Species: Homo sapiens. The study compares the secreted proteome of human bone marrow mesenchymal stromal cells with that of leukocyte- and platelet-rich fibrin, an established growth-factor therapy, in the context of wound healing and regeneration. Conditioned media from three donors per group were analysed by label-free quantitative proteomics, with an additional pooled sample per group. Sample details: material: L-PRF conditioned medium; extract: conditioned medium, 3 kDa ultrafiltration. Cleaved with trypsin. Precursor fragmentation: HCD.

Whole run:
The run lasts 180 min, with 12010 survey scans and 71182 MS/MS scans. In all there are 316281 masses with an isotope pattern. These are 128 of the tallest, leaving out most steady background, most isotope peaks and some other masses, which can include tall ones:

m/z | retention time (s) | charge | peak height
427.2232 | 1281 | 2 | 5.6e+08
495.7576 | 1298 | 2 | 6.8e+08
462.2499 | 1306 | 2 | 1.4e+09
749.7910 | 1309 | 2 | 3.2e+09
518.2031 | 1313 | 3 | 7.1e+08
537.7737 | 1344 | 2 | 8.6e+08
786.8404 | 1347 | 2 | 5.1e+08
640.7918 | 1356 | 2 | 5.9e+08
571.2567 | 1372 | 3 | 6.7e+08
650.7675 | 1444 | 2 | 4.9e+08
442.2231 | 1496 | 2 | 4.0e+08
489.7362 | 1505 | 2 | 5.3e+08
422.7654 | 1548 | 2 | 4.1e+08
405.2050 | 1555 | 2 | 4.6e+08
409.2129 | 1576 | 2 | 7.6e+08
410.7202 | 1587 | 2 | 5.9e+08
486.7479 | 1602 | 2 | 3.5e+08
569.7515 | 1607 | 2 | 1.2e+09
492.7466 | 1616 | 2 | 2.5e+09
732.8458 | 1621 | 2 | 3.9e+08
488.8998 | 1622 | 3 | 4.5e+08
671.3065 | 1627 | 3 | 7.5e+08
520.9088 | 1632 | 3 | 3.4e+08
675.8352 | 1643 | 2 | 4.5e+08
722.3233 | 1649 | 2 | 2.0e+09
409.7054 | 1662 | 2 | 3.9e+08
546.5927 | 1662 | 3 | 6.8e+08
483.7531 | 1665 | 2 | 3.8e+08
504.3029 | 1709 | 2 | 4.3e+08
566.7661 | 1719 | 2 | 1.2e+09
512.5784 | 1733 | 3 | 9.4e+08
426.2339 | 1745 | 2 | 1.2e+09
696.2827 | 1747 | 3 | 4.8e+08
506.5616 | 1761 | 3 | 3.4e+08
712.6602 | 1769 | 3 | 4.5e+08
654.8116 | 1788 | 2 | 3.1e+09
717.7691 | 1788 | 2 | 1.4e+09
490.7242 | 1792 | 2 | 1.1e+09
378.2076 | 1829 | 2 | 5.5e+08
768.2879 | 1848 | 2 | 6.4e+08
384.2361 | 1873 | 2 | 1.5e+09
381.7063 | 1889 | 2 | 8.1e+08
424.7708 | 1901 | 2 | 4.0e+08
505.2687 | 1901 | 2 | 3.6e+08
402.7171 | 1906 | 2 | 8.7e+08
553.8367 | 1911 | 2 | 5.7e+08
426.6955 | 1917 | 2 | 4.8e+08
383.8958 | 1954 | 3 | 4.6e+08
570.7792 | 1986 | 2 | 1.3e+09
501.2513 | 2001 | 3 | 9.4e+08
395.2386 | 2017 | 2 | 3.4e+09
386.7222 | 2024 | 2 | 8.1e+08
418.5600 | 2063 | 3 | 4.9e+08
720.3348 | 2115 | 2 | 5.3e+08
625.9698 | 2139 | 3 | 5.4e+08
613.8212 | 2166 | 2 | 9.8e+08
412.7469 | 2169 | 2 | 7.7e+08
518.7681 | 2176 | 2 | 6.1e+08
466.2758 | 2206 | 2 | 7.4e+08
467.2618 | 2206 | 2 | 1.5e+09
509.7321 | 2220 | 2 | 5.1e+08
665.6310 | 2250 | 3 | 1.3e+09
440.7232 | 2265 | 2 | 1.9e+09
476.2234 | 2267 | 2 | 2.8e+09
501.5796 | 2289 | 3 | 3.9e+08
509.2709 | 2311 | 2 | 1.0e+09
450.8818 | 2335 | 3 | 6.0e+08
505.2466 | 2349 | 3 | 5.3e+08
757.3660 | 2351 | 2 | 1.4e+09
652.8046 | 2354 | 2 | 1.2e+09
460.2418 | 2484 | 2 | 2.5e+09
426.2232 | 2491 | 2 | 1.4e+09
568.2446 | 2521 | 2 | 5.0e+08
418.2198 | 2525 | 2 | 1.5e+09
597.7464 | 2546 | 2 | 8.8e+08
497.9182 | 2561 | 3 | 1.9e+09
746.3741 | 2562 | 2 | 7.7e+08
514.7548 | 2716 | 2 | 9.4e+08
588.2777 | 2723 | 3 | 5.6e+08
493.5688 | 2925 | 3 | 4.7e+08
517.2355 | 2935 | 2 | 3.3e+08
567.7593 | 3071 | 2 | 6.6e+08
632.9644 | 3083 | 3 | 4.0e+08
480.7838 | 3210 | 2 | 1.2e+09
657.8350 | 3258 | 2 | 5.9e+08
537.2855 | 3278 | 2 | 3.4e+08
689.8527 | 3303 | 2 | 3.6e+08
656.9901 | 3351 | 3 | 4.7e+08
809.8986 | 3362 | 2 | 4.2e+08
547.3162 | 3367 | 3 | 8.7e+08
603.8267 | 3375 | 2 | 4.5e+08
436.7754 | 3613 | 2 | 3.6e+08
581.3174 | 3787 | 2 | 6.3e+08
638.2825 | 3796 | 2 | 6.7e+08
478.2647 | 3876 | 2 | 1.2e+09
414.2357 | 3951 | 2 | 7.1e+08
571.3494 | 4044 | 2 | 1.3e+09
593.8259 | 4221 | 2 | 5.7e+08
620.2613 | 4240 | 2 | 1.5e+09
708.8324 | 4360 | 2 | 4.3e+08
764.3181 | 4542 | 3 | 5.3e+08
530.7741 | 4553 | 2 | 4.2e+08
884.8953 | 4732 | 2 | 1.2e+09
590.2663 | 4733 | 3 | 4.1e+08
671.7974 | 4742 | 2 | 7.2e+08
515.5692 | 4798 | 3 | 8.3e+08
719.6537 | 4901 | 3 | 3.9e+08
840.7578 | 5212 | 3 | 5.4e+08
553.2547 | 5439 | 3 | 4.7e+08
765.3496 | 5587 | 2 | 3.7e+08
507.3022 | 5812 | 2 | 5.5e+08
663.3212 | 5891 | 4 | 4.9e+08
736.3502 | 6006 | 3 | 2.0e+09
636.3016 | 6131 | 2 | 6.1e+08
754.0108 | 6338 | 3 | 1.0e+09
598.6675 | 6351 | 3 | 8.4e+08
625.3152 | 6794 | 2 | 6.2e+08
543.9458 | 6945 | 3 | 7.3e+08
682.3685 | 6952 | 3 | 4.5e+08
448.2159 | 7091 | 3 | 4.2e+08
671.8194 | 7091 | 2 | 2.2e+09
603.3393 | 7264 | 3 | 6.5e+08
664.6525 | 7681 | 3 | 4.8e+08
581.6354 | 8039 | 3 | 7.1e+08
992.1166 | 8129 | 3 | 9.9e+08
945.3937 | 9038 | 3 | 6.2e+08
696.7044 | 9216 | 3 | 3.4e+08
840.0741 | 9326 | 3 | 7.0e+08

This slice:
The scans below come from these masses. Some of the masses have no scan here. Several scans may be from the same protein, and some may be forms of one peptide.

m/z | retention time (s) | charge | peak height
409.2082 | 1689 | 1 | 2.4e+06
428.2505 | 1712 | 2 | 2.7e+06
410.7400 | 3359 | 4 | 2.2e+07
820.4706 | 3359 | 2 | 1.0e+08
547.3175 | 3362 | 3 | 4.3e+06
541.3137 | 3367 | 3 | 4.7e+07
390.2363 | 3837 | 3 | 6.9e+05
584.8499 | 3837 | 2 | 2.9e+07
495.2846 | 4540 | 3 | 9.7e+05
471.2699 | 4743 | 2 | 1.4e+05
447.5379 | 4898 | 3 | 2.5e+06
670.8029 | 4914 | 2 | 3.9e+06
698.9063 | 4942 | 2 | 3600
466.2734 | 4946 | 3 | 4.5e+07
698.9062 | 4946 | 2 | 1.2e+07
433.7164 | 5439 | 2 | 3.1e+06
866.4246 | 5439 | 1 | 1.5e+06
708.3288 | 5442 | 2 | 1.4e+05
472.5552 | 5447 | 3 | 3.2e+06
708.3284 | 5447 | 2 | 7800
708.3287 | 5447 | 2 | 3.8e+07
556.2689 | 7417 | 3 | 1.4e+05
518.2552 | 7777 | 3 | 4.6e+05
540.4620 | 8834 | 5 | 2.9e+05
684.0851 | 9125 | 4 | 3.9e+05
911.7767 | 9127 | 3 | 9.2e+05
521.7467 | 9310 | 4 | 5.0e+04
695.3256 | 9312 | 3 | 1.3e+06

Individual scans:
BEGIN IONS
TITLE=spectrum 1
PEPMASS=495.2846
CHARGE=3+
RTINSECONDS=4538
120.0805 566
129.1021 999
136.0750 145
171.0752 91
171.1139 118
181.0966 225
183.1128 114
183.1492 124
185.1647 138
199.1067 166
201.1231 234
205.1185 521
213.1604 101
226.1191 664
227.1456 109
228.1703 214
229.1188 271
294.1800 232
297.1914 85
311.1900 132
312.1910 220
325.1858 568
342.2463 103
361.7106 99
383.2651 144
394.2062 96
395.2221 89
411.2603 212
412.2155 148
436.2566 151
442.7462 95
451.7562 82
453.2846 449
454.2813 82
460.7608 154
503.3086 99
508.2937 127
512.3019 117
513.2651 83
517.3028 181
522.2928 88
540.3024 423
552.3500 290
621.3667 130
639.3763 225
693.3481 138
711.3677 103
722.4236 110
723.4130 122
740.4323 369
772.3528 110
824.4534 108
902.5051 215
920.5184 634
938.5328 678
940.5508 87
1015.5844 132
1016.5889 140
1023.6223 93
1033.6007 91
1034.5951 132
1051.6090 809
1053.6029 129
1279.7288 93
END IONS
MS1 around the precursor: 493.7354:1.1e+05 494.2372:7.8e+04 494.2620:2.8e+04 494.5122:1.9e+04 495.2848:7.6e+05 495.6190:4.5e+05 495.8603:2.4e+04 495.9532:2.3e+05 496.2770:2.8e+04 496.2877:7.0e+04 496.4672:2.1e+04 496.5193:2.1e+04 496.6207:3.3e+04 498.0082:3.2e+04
Peptide: KVPQVSTPTLVEVS (confident, 99%)
From: Albumin (ALB, P02768)
Fragment matches: {"171.1139": "int TP-28", "181.0966": "int TP-18", "185.1647": "int LV-28", "199.1067": "int TP", "201.1231": "int VE-28", "205.1185": "y2", "213.1604": "int LV", "226.1191": "int PQ", "227.1456": "b4^2+", "228.1703": "b2", "229.1188": "int VE", "294.1800": "int PTL-18", "311.1900": "b6-18^2+", "312.1910": "int PTL", "325.1858": "int VPQ", "361.7106": "b7-18^2+", "411.2603": "int PTLV", "436.2566": "b4-17", "453.2846": "b4", "460.7608": "b9-18^2+", "513.2651": "int PQVST", "517.3028": "b10-18^2+", "540.3024": "int PTLVE", "552.3500": "b5", "621.3667": "b6-18", "639.3763": "b6", "722.4236": "b7-18", "723.4130": "b7-17", "740.4323": "b7", "920.5184": "b9-18", "938.5328": "b9", "1023.6223": "a10", "1033.6007": "b10-18", "1034.5951": "b10-17", "1051.6090": "b10", "1279.7288": "b12"}

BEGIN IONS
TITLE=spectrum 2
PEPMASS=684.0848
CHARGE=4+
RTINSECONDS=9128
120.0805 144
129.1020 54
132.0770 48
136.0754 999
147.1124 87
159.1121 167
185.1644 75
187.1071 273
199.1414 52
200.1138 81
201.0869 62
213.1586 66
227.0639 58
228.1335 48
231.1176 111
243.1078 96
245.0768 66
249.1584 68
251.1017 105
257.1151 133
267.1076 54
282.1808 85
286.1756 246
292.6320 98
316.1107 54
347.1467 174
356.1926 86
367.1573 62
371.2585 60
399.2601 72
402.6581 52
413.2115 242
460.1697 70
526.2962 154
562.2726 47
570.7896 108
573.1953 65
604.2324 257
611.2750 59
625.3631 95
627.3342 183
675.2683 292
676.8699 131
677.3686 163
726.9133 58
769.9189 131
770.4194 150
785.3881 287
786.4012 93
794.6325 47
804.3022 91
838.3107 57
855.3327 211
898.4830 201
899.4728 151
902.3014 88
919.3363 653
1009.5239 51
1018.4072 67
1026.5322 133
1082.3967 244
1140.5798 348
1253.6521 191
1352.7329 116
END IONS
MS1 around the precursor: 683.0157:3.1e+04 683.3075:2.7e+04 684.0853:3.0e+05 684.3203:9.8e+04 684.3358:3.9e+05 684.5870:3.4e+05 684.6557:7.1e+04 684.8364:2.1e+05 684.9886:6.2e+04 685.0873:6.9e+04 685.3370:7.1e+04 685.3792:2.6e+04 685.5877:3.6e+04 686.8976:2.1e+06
Peptide: (+43.01)-RM(+15.99)PC(+57.02)AEDYLSVVLNQLC(+57.02)VLHEK (probable, 85%); or none of these (unlikely, 15%)
From: Albumin (ALB, P02768)
Fragment matches: {"129.1020": "y1-18", "136.0754": "imm Y", "147.1124": "y1", "159.1121": "int SV-28", "185.1644": "int VL-28", "187.1071": "int SV", "199.1414": "int VV", "200.1138": "b1", "201.0869": "int AE", "213.1586": "int VL", "227.0639": "int ED-18", "228.1335": "int LN", "243.1078": "int NQ", "245.0768": "int ED", "267.1076": "int HE", "286.1756": "int SVV", "316.1107": "int AED", "347.1467": "b2", "356.1926": "int LNQ", "399.2601": "int LSVV", "402.6581": "b6^2+", "413.2115": "y3", "460.1697": "b7^2+", "526.2962": "y4", "562.2726": "y9-17^2+", "570.7896": "y9^2+", "573.1953": "int PC(+57.02)AED", "604.2324": "b4", "625.3631": "y5", "627.3342": "y10^2+", "675.2683": "b5", "676.8699": "y11^2+", "677.3686": "y11^2+ 13C", "769.9189": "y13^2+", "770.4194": "y13^2+ 13C", "785.3881": "y6", "804.3022": "b6", "855.3327": "b7-64", "898.4830": "y7", "899.4728": "y15-17^2+", "902.3014": "b7-17", "919.3363": "b7", "1009.5239": "y8-17", "1026.5322": "y8", "1082.3967": "b8", "1140.5798": "y9", "1253.6521": "y10", "1352.7329": "y11"}

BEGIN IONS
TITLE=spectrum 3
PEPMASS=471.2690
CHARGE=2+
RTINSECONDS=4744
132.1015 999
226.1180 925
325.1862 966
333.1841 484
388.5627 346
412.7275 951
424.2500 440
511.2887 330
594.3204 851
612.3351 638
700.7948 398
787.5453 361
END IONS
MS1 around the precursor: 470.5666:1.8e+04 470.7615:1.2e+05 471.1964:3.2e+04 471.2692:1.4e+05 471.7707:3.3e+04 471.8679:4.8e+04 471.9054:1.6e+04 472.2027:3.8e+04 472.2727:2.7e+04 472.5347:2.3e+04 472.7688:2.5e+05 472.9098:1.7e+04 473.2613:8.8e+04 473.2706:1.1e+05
Peptide: VPQVSTPTL (probable, 95%)
From: Albumin (ALB, P02768)
Fragment matches: {"132.1015": "y1", "226.1180": "int PQ", "325.1862": "b3", "424.2500": "b4", "511.2887": "b5", "594.3204": "b6-18", "612.3351": "b6"}

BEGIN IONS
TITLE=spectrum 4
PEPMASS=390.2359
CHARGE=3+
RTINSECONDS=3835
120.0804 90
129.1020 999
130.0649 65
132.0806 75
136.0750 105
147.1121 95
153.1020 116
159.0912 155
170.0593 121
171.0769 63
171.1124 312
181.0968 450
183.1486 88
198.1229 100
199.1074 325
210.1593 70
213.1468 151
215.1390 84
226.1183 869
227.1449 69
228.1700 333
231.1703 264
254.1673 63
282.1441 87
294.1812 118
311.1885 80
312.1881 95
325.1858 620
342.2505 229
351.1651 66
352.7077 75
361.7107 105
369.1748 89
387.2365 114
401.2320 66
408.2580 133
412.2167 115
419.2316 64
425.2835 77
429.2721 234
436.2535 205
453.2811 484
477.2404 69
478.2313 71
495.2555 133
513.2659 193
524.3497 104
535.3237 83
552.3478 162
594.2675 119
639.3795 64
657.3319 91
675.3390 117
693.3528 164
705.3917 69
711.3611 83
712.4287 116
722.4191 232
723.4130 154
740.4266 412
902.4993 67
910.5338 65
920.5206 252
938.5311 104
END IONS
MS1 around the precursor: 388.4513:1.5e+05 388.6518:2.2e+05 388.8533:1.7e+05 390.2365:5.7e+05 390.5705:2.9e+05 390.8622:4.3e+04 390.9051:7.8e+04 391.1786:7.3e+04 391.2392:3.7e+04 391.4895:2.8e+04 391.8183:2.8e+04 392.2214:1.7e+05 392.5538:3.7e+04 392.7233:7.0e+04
Against scan 1, this peptide measures about 315.15 Da lighter. Shared peaks include scan 1's b2, b4, b4^2+, b5, b6, b7 and b9.
Peptide: KVPQVSTPTLV (confident, 99%)
From: Albumin (ALB, P02768)
Fragment matches: {"210.1593": "b2-18", "227.1449": "b4^2+", "228.1700": "b2", "231.1703": "y2", "311.1885": "b6-18^2+", "325.1858": "int VPQ", "361.7107": "b7-18^2+", "412.2167": "int PQVS", "425.2835": "a4", "429.2721": "y4", "436.2535": "b4-17", "453.2811": "b4", "513.2659": "int PQVST", "535.3237": "b5-17", "552.3478": "b5", "639.3795": "b6", "712.4287": "a7", "722.4191": "b7-18", "723.4130": "b7-17", "740.4266": "b7", "910.5338": "a9", "920.5206": "b9-18", "938.5311": "b9"}

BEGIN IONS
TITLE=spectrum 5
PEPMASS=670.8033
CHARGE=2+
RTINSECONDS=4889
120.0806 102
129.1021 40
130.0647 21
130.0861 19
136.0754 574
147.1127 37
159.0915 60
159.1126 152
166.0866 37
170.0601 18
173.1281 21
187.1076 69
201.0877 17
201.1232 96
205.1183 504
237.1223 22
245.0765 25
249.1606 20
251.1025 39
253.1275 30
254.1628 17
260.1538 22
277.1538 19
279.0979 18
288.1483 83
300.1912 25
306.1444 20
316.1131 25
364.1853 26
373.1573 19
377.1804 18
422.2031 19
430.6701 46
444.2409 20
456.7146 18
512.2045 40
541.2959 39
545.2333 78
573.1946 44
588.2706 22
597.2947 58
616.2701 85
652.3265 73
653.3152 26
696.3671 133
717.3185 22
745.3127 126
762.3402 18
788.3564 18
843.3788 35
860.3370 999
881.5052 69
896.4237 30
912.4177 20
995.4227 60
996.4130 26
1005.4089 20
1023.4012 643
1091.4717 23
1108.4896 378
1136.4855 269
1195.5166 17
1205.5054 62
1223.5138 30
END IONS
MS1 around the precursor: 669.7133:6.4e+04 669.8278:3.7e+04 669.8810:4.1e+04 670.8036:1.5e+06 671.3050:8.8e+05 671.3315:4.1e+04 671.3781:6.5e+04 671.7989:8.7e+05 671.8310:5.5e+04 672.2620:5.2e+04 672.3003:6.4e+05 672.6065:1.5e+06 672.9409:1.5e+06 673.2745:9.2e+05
Peptide: RMPC(+57.02)AEDYLSV (confident, 99%)
From: Albumin (ALB, P02768)
Fragment matches: {"136.0754": "imm Y", "173.1281": "int LS-28", "187.1076": "y2-18", "201.0877": "int AE", "201.1232": "int LS", "205.1183": "y2", "245.0765": "int ED", "249.1606": "int YL-28", "251.1025": "int DY-28", "260.1538": "a2", "277.1538": "int YL", "279.0979": "int DY", "288.1483": "b2", "300.1912": "y3-18", "316.1131": "int AED", "364.1853": "int YLS", "373.1573": "b6^2+", "430.6701": "b7^2+", "512.2045": "b8^2+", "545.2333": "b4", "573.1946": "int PC(+57.02)AED", "588.2706": "a5", "616.2701": "b5", "717.3185": "a6", "745.3127": "b6", "860.3370": "b7", "1023.4012": "b8", "1108.4896": "a9", "1136.4855": "b9", "1195.5166": "a10", "1205.5054": "b10-18", "1223.5138": "b10"}

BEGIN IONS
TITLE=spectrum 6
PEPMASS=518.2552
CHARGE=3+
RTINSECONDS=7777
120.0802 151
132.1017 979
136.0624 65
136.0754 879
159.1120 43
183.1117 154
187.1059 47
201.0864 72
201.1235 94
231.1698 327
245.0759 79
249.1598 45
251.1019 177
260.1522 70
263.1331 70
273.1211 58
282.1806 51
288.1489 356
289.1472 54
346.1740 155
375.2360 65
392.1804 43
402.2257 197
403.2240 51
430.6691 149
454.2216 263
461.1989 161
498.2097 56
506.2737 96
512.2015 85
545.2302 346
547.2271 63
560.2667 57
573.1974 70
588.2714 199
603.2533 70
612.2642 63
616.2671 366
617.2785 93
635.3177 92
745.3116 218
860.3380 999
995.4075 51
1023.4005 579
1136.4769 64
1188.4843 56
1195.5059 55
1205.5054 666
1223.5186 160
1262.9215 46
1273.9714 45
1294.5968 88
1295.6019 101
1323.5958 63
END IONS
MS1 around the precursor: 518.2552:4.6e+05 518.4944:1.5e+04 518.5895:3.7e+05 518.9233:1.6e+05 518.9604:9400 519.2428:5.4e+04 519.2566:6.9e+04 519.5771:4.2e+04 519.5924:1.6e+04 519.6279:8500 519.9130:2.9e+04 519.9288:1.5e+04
Relative to scan 5, the neutral mass is about 212.15 Da heavier. Shared peaks include that scan's b5, b6, b7, b7^2+, b8, b8^2+, b9 and b10.
Peptide: RMPC(+57.02)AEDYLSVVL (confident, 99%)
From: Albumin (ALB, P02768)
Fragment matches: {"132.1017": "y1", "136.0624": "b2-17^2+", "136.0754": "imm Y", "159.1120": "int SV-28", "183.1117": "int LS-18", "187.1059": "int SV", "201.0864": "int AE", "201.1235": "int LS", "231.1698": "y2", "245.0759": "int ED", "260.1522": "a2", "273.1211": "b4^2+", "288.1489": "b2", "392.1804": "int DYL", "430.6691": "b7^2+", "512.2015": "b8^2+", "545.2302": "b4", "573.1974": "int PC(+57.02)AED", "588.2714": "a5", "603.2533": "b10-18^2+", "612.2642": "b10^2+", "616.2671": "b5", "745.3116": "b6", "860.3380": "b7", "995.4075": "a8", "1023.4005": "b8", "1136.4769": "b9", "1205.5054": "b10-18", "1223.5186": "b10"}

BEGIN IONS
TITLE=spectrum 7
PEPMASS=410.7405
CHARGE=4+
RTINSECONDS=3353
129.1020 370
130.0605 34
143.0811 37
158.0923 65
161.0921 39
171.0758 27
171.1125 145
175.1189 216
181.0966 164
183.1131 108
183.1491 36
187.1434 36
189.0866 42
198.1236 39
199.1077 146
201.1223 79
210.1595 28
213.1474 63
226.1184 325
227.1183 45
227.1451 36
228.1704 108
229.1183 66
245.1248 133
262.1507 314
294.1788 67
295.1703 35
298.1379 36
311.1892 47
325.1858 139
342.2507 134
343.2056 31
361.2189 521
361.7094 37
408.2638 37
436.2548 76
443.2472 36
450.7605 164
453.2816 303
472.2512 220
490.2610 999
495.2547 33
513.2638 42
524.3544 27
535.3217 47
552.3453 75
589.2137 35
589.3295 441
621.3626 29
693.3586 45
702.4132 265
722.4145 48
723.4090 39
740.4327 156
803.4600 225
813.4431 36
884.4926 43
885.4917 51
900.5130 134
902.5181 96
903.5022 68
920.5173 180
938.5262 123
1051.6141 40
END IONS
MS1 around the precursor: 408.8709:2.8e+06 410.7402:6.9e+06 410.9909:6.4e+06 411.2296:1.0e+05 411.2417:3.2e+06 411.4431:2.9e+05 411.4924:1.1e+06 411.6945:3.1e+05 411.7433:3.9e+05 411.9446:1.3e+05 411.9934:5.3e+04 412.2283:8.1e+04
Against scan 1, the neutral mass is about 156.10 Da heavier. The peaks in common include that scan's b2, b4, b4^2+, b5, b7, b9 and b10. Moved by the same mass: that scan's y2 to 361.2189 (y3 here).
Peptide: KVPQVSTPTLVEVSR (confident, 99%)
From: Albumin (ALB, P02768)
Fragment matches: {"158.0923": "y1-17", "161.0921": "int ST-28", "171.0758": "int ST-18", "171.1125": "int TP-28", "175.1189": "y1", "181.0966": "int TP-18", "189.0866": "int ST", "198.1236": "int PQ-28", "199.1077": "int TP", "201.1223": "int VE-28", "210.1595": "b2-18", "226.1184": "int PQ", "227.1451": "b4^2+", "228.1704": "b2", "229.1183": "int VE", "245.1248": "y2-17", "262.1507": "y2", "295.1703": "y5^2+", "311.1892": "b6-18^2+", "325.1858": "int VPQ", "343.2056": "y3-18", "361.2189": "y3", "361.7094": "b7-18^2+", "436.2548": "b4-17", "443.2472": "int TLVE", "450.7605": "y8^2+", "453.2816": "b4", "472.2512": "y4-18", "490.2610": "y4", "513.2638": "int PQVST", "524.3544": "a5", "535.3217": "b5-17", "552.3453": "b5", "589.3295": "y5", "702.4132": "y6", "722.4145": "b7-18", "723.4090": "b7-17", "740.4327": "b7", "803.4600": "y7", "900.5130": "y8", "920.5173": "b9-18", "938.5262": "b9", "1051.6141": "b10"}

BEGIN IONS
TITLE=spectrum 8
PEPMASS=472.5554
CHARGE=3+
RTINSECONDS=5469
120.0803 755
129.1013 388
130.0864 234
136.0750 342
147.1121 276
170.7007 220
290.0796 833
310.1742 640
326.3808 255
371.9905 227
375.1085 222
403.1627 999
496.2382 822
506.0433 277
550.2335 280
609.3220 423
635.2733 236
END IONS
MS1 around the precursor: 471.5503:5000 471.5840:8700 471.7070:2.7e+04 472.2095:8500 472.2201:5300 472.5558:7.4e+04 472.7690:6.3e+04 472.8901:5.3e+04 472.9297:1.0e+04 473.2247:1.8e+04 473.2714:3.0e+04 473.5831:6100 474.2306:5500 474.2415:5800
Peptide: C(+57.02)ELFEQLGEYK (confident, 99%)
From: Albumin (ALB, P02768)
Fragment matches: {"120.0803": "imm F", "129.1013": "y1-18", "130.0864": "y1-17", "136.0750": "imm Y", "147.1121": "y1", "290.0796": "b2", "310.1742": "y2", "403.1627": "b3", "496.2382": "y4", "550.2335": "b4", "609.3220": "y5"}

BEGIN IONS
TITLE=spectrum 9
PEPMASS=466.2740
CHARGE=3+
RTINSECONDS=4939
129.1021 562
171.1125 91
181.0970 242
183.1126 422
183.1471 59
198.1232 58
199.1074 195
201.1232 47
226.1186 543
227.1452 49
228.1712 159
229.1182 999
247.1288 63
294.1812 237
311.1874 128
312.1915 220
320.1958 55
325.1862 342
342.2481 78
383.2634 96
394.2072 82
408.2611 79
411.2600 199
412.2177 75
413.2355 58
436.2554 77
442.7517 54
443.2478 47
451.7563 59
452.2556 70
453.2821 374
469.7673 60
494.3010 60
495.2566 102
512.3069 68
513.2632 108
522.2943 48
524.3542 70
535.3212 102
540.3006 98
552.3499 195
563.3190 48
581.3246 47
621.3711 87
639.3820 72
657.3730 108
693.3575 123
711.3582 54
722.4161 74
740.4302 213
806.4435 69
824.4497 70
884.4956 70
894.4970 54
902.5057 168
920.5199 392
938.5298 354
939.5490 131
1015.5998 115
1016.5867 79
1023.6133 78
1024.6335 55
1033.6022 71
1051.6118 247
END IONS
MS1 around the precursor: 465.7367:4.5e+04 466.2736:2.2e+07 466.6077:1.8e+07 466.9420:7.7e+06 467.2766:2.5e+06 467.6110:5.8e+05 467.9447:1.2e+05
Relative to scan 1, the neutral mass is about 87.03 Da lighter. Recurring here: scan 1's b2, b4, b4^2+, b5, b6, b7, b9 and b10.
Peptide: KVPQVSTPTLVEV (confident, 99%)
From: Albumin (ALB, P02768)
Fragment matches: {"171.1125": "int TP-28", "181.0970": "int TP-18", "198.1232": "int PQ-28", "199.1074": "int TP", "226.1186": "int PQ", "227.1452": "b4^2+", "228.1712": "b2", "229.1182": "y2-18", "247.1288": "y2", "294.1812": "int PTL-18", "311.1874": "b6-18^2+", "312.1915": "int PTL", "320.1958": "b6^2+", "325.1862": "int VPQ", "411.2600": "int PTLV", "412.2177": "int PQVS", "436.2554": "b4-17", "443.2478": "int TLVE", "453.2821": "b4", "469.7673": "b9^2+", "513.2632": "int PQVST", "524.3542": "a5", "535.3212": "b5-17", "540.3006": "int PTLVE", "552.3499": "b5", "621.3711": "b6-18", "639.3820": "b6", "722.4161": "b7-18", "740.4302": "b7", "920.5199": "b9-18", "938.5298": "b9", "1023.6133": "a10", "1033.6022": "b10-18", "1051.6118": "b10"}

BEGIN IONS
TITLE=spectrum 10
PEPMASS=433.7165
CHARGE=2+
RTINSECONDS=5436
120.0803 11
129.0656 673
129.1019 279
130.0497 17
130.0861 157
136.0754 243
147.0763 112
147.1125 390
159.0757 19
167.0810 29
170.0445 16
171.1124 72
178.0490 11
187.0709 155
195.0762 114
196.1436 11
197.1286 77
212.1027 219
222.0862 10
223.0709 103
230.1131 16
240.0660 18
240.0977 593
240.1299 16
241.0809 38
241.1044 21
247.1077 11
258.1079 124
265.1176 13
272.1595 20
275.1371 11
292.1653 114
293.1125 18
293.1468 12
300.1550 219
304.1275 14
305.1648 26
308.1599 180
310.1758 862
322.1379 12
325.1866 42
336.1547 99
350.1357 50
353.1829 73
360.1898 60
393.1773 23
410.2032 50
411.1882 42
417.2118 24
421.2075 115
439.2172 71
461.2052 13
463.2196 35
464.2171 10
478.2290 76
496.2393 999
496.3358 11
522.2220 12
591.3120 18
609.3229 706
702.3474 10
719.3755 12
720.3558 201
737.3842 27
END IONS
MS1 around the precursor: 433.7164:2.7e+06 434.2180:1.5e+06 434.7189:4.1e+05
Against scan 8, the neutral mass is about 549.23 Da lighter. The peaks in common include scan 8's y1, y2, y4 and y5.
Peptide: EQLGEYK (confident, 99%)
From: Albumin (ALB, P02768)
Fragment matches: {"129.1019": "y1-18", "130.0861": "y1-17", "136.0754": "imm Y", "147.1125": "y1", "159.0757": "int GE-28", "171.1124": "int LG", "187.0709": "int GE", "230.1131": "a2", "240.0977": "b2-18", "241.0809": "b2-17", "258.1079": "b2", "265.1176": "int EY-28", "292.1653": "y2-18", "293.1125": "int EY", "293.1468": "y2-17", "300.1550": "int LGE", "305.1648": "y5^2+", "310.1758": "y2", "350.1357": "int GEY", "353.1829": "b3-18", "360.1898": "y6-18^2+", "410.2032": "b4-18", "411.1882": "b4-17", "421.2075": "y3-18", "439.2172": "y3", "463.2196": "int LGEY", "478.2290": "y4-18", "496.2393": "y4", "591.3120": "y5-18", "609.3229": "y5", "719.3755": "y6-18", "720.3558": "y6-17", "737.3842": "y6"}

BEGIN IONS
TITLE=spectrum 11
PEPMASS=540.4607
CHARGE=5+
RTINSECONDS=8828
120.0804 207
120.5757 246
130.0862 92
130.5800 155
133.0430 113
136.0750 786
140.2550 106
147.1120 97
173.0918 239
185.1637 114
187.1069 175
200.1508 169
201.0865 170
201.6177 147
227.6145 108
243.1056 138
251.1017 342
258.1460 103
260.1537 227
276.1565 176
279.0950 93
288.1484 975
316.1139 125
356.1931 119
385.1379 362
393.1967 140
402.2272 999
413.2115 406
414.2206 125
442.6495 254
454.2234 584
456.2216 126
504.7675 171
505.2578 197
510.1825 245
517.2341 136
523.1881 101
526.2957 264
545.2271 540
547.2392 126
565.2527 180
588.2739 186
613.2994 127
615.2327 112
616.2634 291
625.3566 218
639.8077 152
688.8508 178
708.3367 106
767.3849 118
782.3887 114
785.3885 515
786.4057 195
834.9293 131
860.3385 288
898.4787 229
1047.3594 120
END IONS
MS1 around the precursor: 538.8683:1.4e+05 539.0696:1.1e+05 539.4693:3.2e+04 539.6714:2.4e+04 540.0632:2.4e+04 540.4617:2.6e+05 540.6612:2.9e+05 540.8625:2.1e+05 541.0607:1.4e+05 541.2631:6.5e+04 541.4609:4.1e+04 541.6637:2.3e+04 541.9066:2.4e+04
Relative to scan 6, this peptide measures about 1145.52 Da heavier. The peaks in common include scan 6's b2, b4 and b5.
Peptide: RMPC(+57.02)AEDYLSVVLNQLC(+57.02)VLHEK and an aluminium ion in place of three protons (+23.958 Da), position not fixed by the fragments (probable, 90%)
From: Albumin (ALB, P02768)
Fragment matches: {"130.0862": "y1-17", "133.0430": "imm C(cam)", "136.0750": "imm Y", "147.1120": "y1", "187.1069": "int SV", "243.1056": "int NQ", "251.1017": "int DY-28", "258.1460": "y2-18", "260.1537": "a2", "276.1565": "y2", "279.0950": "int DY", "288.1484": "b2", "356.1931": "int LNQ", "385.1379": "b6^2+", "393.1967": "y6^2+", "413.2115": "y3", "442.6495": "b7^2+", "504.7675": "y8-18^2+", "505.2578": "y8-17^2+", "517.2341": "a4", "526.2957": "y4", "545.2271": "b4", "588.2739": "a5", "615.2327": "b10-18^2+", "616.2634": "b5", "625.3566": "y5", "767.3849": "y6-18", "785.3885": "y6", "898.4787": "y7", "1047.3594": "b8"}

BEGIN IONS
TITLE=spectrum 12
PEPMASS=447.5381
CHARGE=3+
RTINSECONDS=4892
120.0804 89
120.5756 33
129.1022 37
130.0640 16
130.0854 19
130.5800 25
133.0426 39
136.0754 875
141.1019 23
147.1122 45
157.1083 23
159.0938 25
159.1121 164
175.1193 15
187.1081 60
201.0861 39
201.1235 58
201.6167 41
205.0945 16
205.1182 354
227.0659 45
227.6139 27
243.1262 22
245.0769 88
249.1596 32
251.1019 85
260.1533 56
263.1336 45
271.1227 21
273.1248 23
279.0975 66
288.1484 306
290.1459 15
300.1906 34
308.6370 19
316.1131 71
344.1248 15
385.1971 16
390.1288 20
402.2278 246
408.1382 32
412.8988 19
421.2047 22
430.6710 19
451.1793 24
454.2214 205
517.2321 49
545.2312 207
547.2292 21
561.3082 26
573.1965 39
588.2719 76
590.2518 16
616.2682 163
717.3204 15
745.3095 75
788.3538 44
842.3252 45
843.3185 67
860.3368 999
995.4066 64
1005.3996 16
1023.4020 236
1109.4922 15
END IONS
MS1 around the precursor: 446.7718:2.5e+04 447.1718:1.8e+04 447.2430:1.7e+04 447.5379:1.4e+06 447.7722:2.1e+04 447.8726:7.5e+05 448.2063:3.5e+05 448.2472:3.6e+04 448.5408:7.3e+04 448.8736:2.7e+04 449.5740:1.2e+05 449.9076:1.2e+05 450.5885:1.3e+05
The same neutral mass as scan 5, in a different charge state and at about the same time. Recurring here: scan 5's b2, b4, b5, b6, b7, b7^2+, b8 and y2.
Peptide: RMPC(+57.02)AEDYLSV (confident, 99%)
From: Albumin (ALB, P02768)
Fragment matches: {"133.0426": "imm C(cam)", "136.0754": "imm Y", "187.1081": "y2-18", "201.0861": "int AE", "201.1235": "int LS", "205.1182": "y2", "227.0659": "int ED-18", "245.0769": "int ED", "251.1019": "int DY-28", "260.1533": "a2", "271.1227": "b2-17", "279.0975": "int DY", "288.1484": "b2", "300.1906": "y3-18", "308.6370": "b5^2+", "316.1131": "int AED", "385.1971": "b3", "390.1288": "int EDY-18", "408.1382": "int EDY", "430.6710": "b7^2+", "545.2312": "b4", "573.1965": "int PC(+57.02)AED", "588.2719": "a5", "616.2682": "b5", "717.3204": "a6", "745.3095": "b6", "842.3252": "b7-18", "843.3185": "b7-17", "860.3368": "b7", "995.4066": "a8", "1005.3996": "b8-18", "1023.4020": "b8"}

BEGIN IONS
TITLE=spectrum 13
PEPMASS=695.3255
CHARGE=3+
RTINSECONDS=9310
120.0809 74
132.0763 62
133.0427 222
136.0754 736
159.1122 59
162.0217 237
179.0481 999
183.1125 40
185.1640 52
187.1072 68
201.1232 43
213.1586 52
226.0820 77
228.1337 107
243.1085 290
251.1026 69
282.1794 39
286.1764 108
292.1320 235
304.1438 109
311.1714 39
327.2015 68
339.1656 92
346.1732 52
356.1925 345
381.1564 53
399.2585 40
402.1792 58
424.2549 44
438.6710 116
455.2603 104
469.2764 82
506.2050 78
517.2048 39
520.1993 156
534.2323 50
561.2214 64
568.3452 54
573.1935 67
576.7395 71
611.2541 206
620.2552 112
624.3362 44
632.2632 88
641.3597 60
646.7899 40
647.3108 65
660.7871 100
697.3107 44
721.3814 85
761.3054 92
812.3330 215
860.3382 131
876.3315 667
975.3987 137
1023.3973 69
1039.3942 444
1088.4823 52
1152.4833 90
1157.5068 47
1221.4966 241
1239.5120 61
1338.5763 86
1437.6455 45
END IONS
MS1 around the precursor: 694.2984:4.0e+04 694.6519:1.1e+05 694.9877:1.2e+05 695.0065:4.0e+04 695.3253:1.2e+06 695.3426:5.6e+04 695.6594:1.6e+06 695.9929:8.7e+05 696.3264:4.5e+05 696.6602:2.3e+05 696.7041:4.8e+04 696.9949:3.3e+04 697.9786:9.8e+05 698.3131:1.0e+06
Peptide: RM(+15.99)PC(+57.02)AEDYLSVVLNQLC(+57.02) (confident, 98%)
From: Albumin (ALB, P02768)
Fragment matches: {"133.0427": "imm C(cam)", "136.0754": "imm Y", "159.1122": "int SV-28", "179.0481": "y1", "183.1125": "int LS-18", "185.1640": "int VL-28", "187.1072": "int SV", "201.1232": "int LS", "213.1586": "int VL", "228.1337": "int LN", "243.1085": "int NQ", "286.1764": "int SVV", "292.1320": "y2", "304.1438": "b2", "327.2015": "int VLN", "356.1925": "int LNQ", "381.1564": "b6^2+", "399.2585": "int LSVV", "402.1792": "y3-18", "438.6710": "b7^2+", "455.2603": "int VLNQ", "469.2764": "int LNQL", "517.2048": "y4-17", "520.1993": "b8^2+", "534.2323": "y4", "561.2214": "b4", "573.1935": "int PC(+57.02)AED", "576.7395": "b9^2+", "611.2541": "b10-18^2+", "620.2552": "b10^2+", "632.2632": "b5", "647.3108": "y5", "660.7871": "b11-18^2+", "697.3107": "b6-64", "761.3054": "b6", "812.3330": "b7-64", "876.3315": "b7", "975.3987": "b8-64", "1039.3942": "b8", "1088.4823": "b9-64", "1152.4833": "b9", "1221.4966": "b10-18", "1239.5120": "b10", "1338.5763": "b11", "1437.6455": "b12"}

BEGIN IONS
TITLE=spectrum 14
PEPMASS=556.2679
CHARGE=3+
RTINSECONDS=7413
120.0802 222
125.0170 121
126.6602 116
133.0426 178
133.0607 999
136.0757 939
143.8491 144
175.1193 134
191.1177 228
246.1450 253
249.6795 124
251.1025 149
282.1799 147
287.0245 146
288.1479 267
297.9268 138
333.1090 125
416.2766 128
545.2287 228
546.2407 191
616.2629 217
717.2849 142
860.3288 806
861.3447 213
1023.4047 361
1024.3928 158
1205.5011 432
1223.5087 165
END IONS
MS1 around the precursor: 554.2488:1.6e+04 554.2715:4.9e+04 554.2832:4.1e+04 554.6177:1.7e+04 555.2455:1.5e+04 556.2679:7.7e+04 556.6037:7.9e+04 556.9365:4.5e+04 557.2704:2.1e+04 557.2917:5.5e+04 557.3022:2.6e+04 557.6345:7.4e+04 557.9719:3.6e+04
Relative to scan 6, this peptide measures about 114.04 Da heavier. Recurring here: scan 6's b2, b4, b5, b7, b8 and b10. Shifted by that mass: that scan's y1 to 246.1450 (y2 here).
Peptide: RMPC(+57.02)AEDYLSVVLN (confident, 99%)
From: Albumin (ALB, P02768)
Fragment matches: {"133.0426": "imm C(cam)", "133.0607": "y1", "136.0757": "imm Y", "246.1450": "y2", "288.1479": "b2", "545.2287": "b4", "616.2629": "b5", "860.3288": "b7", "1023.4047": "b8", "1205.5011": "b10-18", "1223.5087": "b10"}

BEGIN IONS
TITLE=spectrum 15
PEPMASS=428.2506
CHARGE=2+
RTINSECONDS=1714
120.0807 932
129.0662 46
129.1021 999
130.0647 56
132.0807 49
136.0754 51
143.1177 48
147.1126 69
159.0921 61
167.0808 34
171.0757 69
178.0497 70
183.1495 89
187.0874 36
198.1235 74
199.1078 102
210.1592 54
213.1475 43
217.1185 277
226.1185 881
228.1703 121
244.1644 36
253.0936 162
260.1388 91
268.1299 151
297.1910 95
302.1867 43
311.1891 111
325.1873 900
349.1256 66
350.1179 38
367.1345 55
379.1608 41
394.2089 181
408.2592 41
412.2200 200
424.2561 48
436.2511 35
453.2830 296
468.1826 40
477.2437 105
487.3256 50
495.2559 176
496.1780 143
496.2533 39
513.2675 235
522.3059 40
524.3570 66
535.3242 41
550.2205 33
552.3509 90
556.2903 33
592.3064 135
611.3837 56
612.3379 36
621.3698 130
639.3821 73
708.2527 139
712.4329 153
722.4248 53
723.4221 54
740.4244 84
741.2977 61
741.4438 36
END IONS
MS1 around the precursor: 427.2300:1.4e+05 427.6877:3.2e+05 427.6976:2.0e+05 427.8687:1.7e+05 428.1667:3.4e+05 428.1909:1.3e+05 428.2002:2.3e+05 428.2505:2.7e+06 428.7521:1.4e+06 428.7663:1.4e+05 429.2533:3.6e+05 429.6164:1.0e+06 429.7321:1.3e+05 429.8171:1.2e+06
Against scan 4, this peptide measures about 313.20 Da lighter. Shared peaks include scan 4's b2, b4, b5, b6 and b7.
Peptide: KVPQVSTP (confident, 98%)
From: Albumin (ALB, P02768)
Fragment matches: {"199.1078": "y2-18", "210.1592": "b2-18", "217.1185": "y2", "228.1703": "b2", "311.1891": "b6-18^2+", "436.2511": "b4-17", "453.2830": "b4", "513.2675": "y5-18", "524.3570": "a5", "535.3242": "b5-17", "552.3509": "b5", "611.3837": "a6", "621.3698": "b6-18", "639.3821": "b6", "712.4329": "a7", "722.4248": "b7-18", "740.4244": "b7"}

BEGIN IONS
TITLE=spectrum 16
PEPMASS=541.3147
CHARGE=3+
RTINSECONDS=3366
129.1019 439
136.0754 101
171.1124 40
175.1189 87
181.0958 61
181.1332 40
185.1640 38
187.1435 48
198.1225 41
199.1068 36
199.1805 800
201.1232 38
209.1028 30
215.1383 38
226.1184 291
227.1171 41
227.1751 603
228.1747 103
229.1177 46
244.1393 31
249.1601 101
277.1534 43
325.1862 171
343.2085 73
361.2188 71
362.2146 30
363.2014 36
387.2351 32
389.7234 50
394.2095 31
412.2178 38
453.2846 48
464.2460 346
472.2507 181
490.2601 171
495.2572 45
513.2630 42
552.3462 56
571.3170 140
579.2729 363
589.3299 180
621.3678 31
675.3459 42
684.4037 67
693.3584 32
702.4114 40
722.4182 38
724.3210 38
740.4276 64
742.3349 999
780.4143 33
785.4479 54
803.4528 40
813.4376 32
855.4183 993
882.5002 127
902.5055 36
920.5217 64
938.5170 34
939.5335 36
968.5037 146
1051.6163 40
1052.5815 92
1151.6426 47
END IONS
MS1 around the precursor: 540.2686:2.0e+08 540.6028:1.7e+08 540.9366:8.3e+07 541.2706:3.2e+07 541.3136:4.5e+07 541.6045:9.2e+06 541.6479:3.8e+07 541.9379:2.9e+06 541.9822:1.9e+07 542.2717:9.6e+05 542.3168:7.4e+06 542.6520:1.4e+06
Peptide: not identified

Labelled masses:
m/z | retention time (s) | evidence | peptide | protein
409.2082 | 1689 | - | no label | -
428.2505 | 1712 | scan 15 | KVPQVSTP | ALB
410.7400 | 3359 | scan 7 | KVPQVSTPTLVEVSR | ALB
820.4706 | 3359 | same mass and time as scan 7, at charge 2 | KVPQVSTPTLVEVSR | ALB
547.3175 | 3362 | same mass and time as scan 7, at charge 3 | KVPQVSTPTLVEVSR | ALB
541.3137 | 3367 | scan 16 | no label | -
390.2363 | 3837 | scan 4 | KVPQVSTPTLV | ALB
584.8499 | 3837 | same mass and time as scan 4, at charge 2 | KVPQVSTPTLV | ALB
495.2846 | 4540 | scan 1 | KVPQVSTPTLVEVS | ALB
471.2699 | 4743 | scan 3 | VPQVSTPTL | ALB
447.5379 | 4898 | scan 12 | RMPC(+57.02)AEDYLSV | ALB
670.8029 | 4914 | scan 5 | RMPC(+57.02)AEDYLSV | ALB
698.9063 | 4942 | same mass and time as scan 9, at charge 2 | KVPQVSTPTLVEV | ALB
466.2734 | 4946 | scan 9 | KVPQVSTPTLVEV | ALB
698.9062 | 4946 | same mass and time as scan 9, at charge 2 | KVPQVSTPTLVEV | ALB
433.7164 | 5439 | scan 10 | EQLGEYK | ALB
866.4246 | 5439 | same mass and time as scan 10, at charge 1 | EQLGEYK | ALB
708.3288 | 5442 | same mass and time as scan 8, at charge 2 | C(+57.02)ELFEQLGEYK | ALB
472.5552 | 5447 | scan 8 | C(+57.02)ELFEQLGEYK | ALB
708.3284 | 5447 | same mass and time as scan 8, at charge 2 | C(+57.02)ELFEQLGEYK | ALB
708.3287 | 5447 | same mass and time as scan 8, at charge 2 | C(+57.02)ELFEQLGEYK | ALB
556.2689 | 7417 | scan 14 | RMPC(+57.02)AEDYLSVVLN | ALB
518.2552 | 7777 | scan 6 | RMPC(+57.02)AEDYLSVVL | ALB
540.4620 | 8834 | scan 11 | RMPC(+57.02)AEDYLSVVLNQLC(+57.02)VLHEK with an aluminium ion in place of three protons (+23.958 Da); the site is not settled | ALB
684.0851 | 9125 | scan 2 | (+43.01)-RM(+15.99)PC(+57.02)AEDYLSVVLNQLC(+57.02)VLHEK | ALB
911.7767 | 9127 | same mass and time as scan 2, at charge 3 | (+43.01)-RM(+15.99)PC(+57.02)AEDYLSVVLNQLC(+57.02)VLHEK | ALB
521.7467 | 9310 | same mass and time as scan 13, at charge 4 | RM(+15.99)PC(+57.02)AEDYLSVVLNQLC(+57.02) | ALB
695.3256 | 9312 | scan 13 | RM(+15.99)PC(+57.02)AEDYLSVVLNQLC(+57.02) | ALB

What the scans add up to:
- Scans 1, 2, 3, 4, 5, 6, 7, 8, 9, 10, 11, 12, 13, 14 and 15: 13 peptides of Albumin (ALB, P02768). These scans cover residues 416-426, 438-452 and 469-490 of its 609 residues.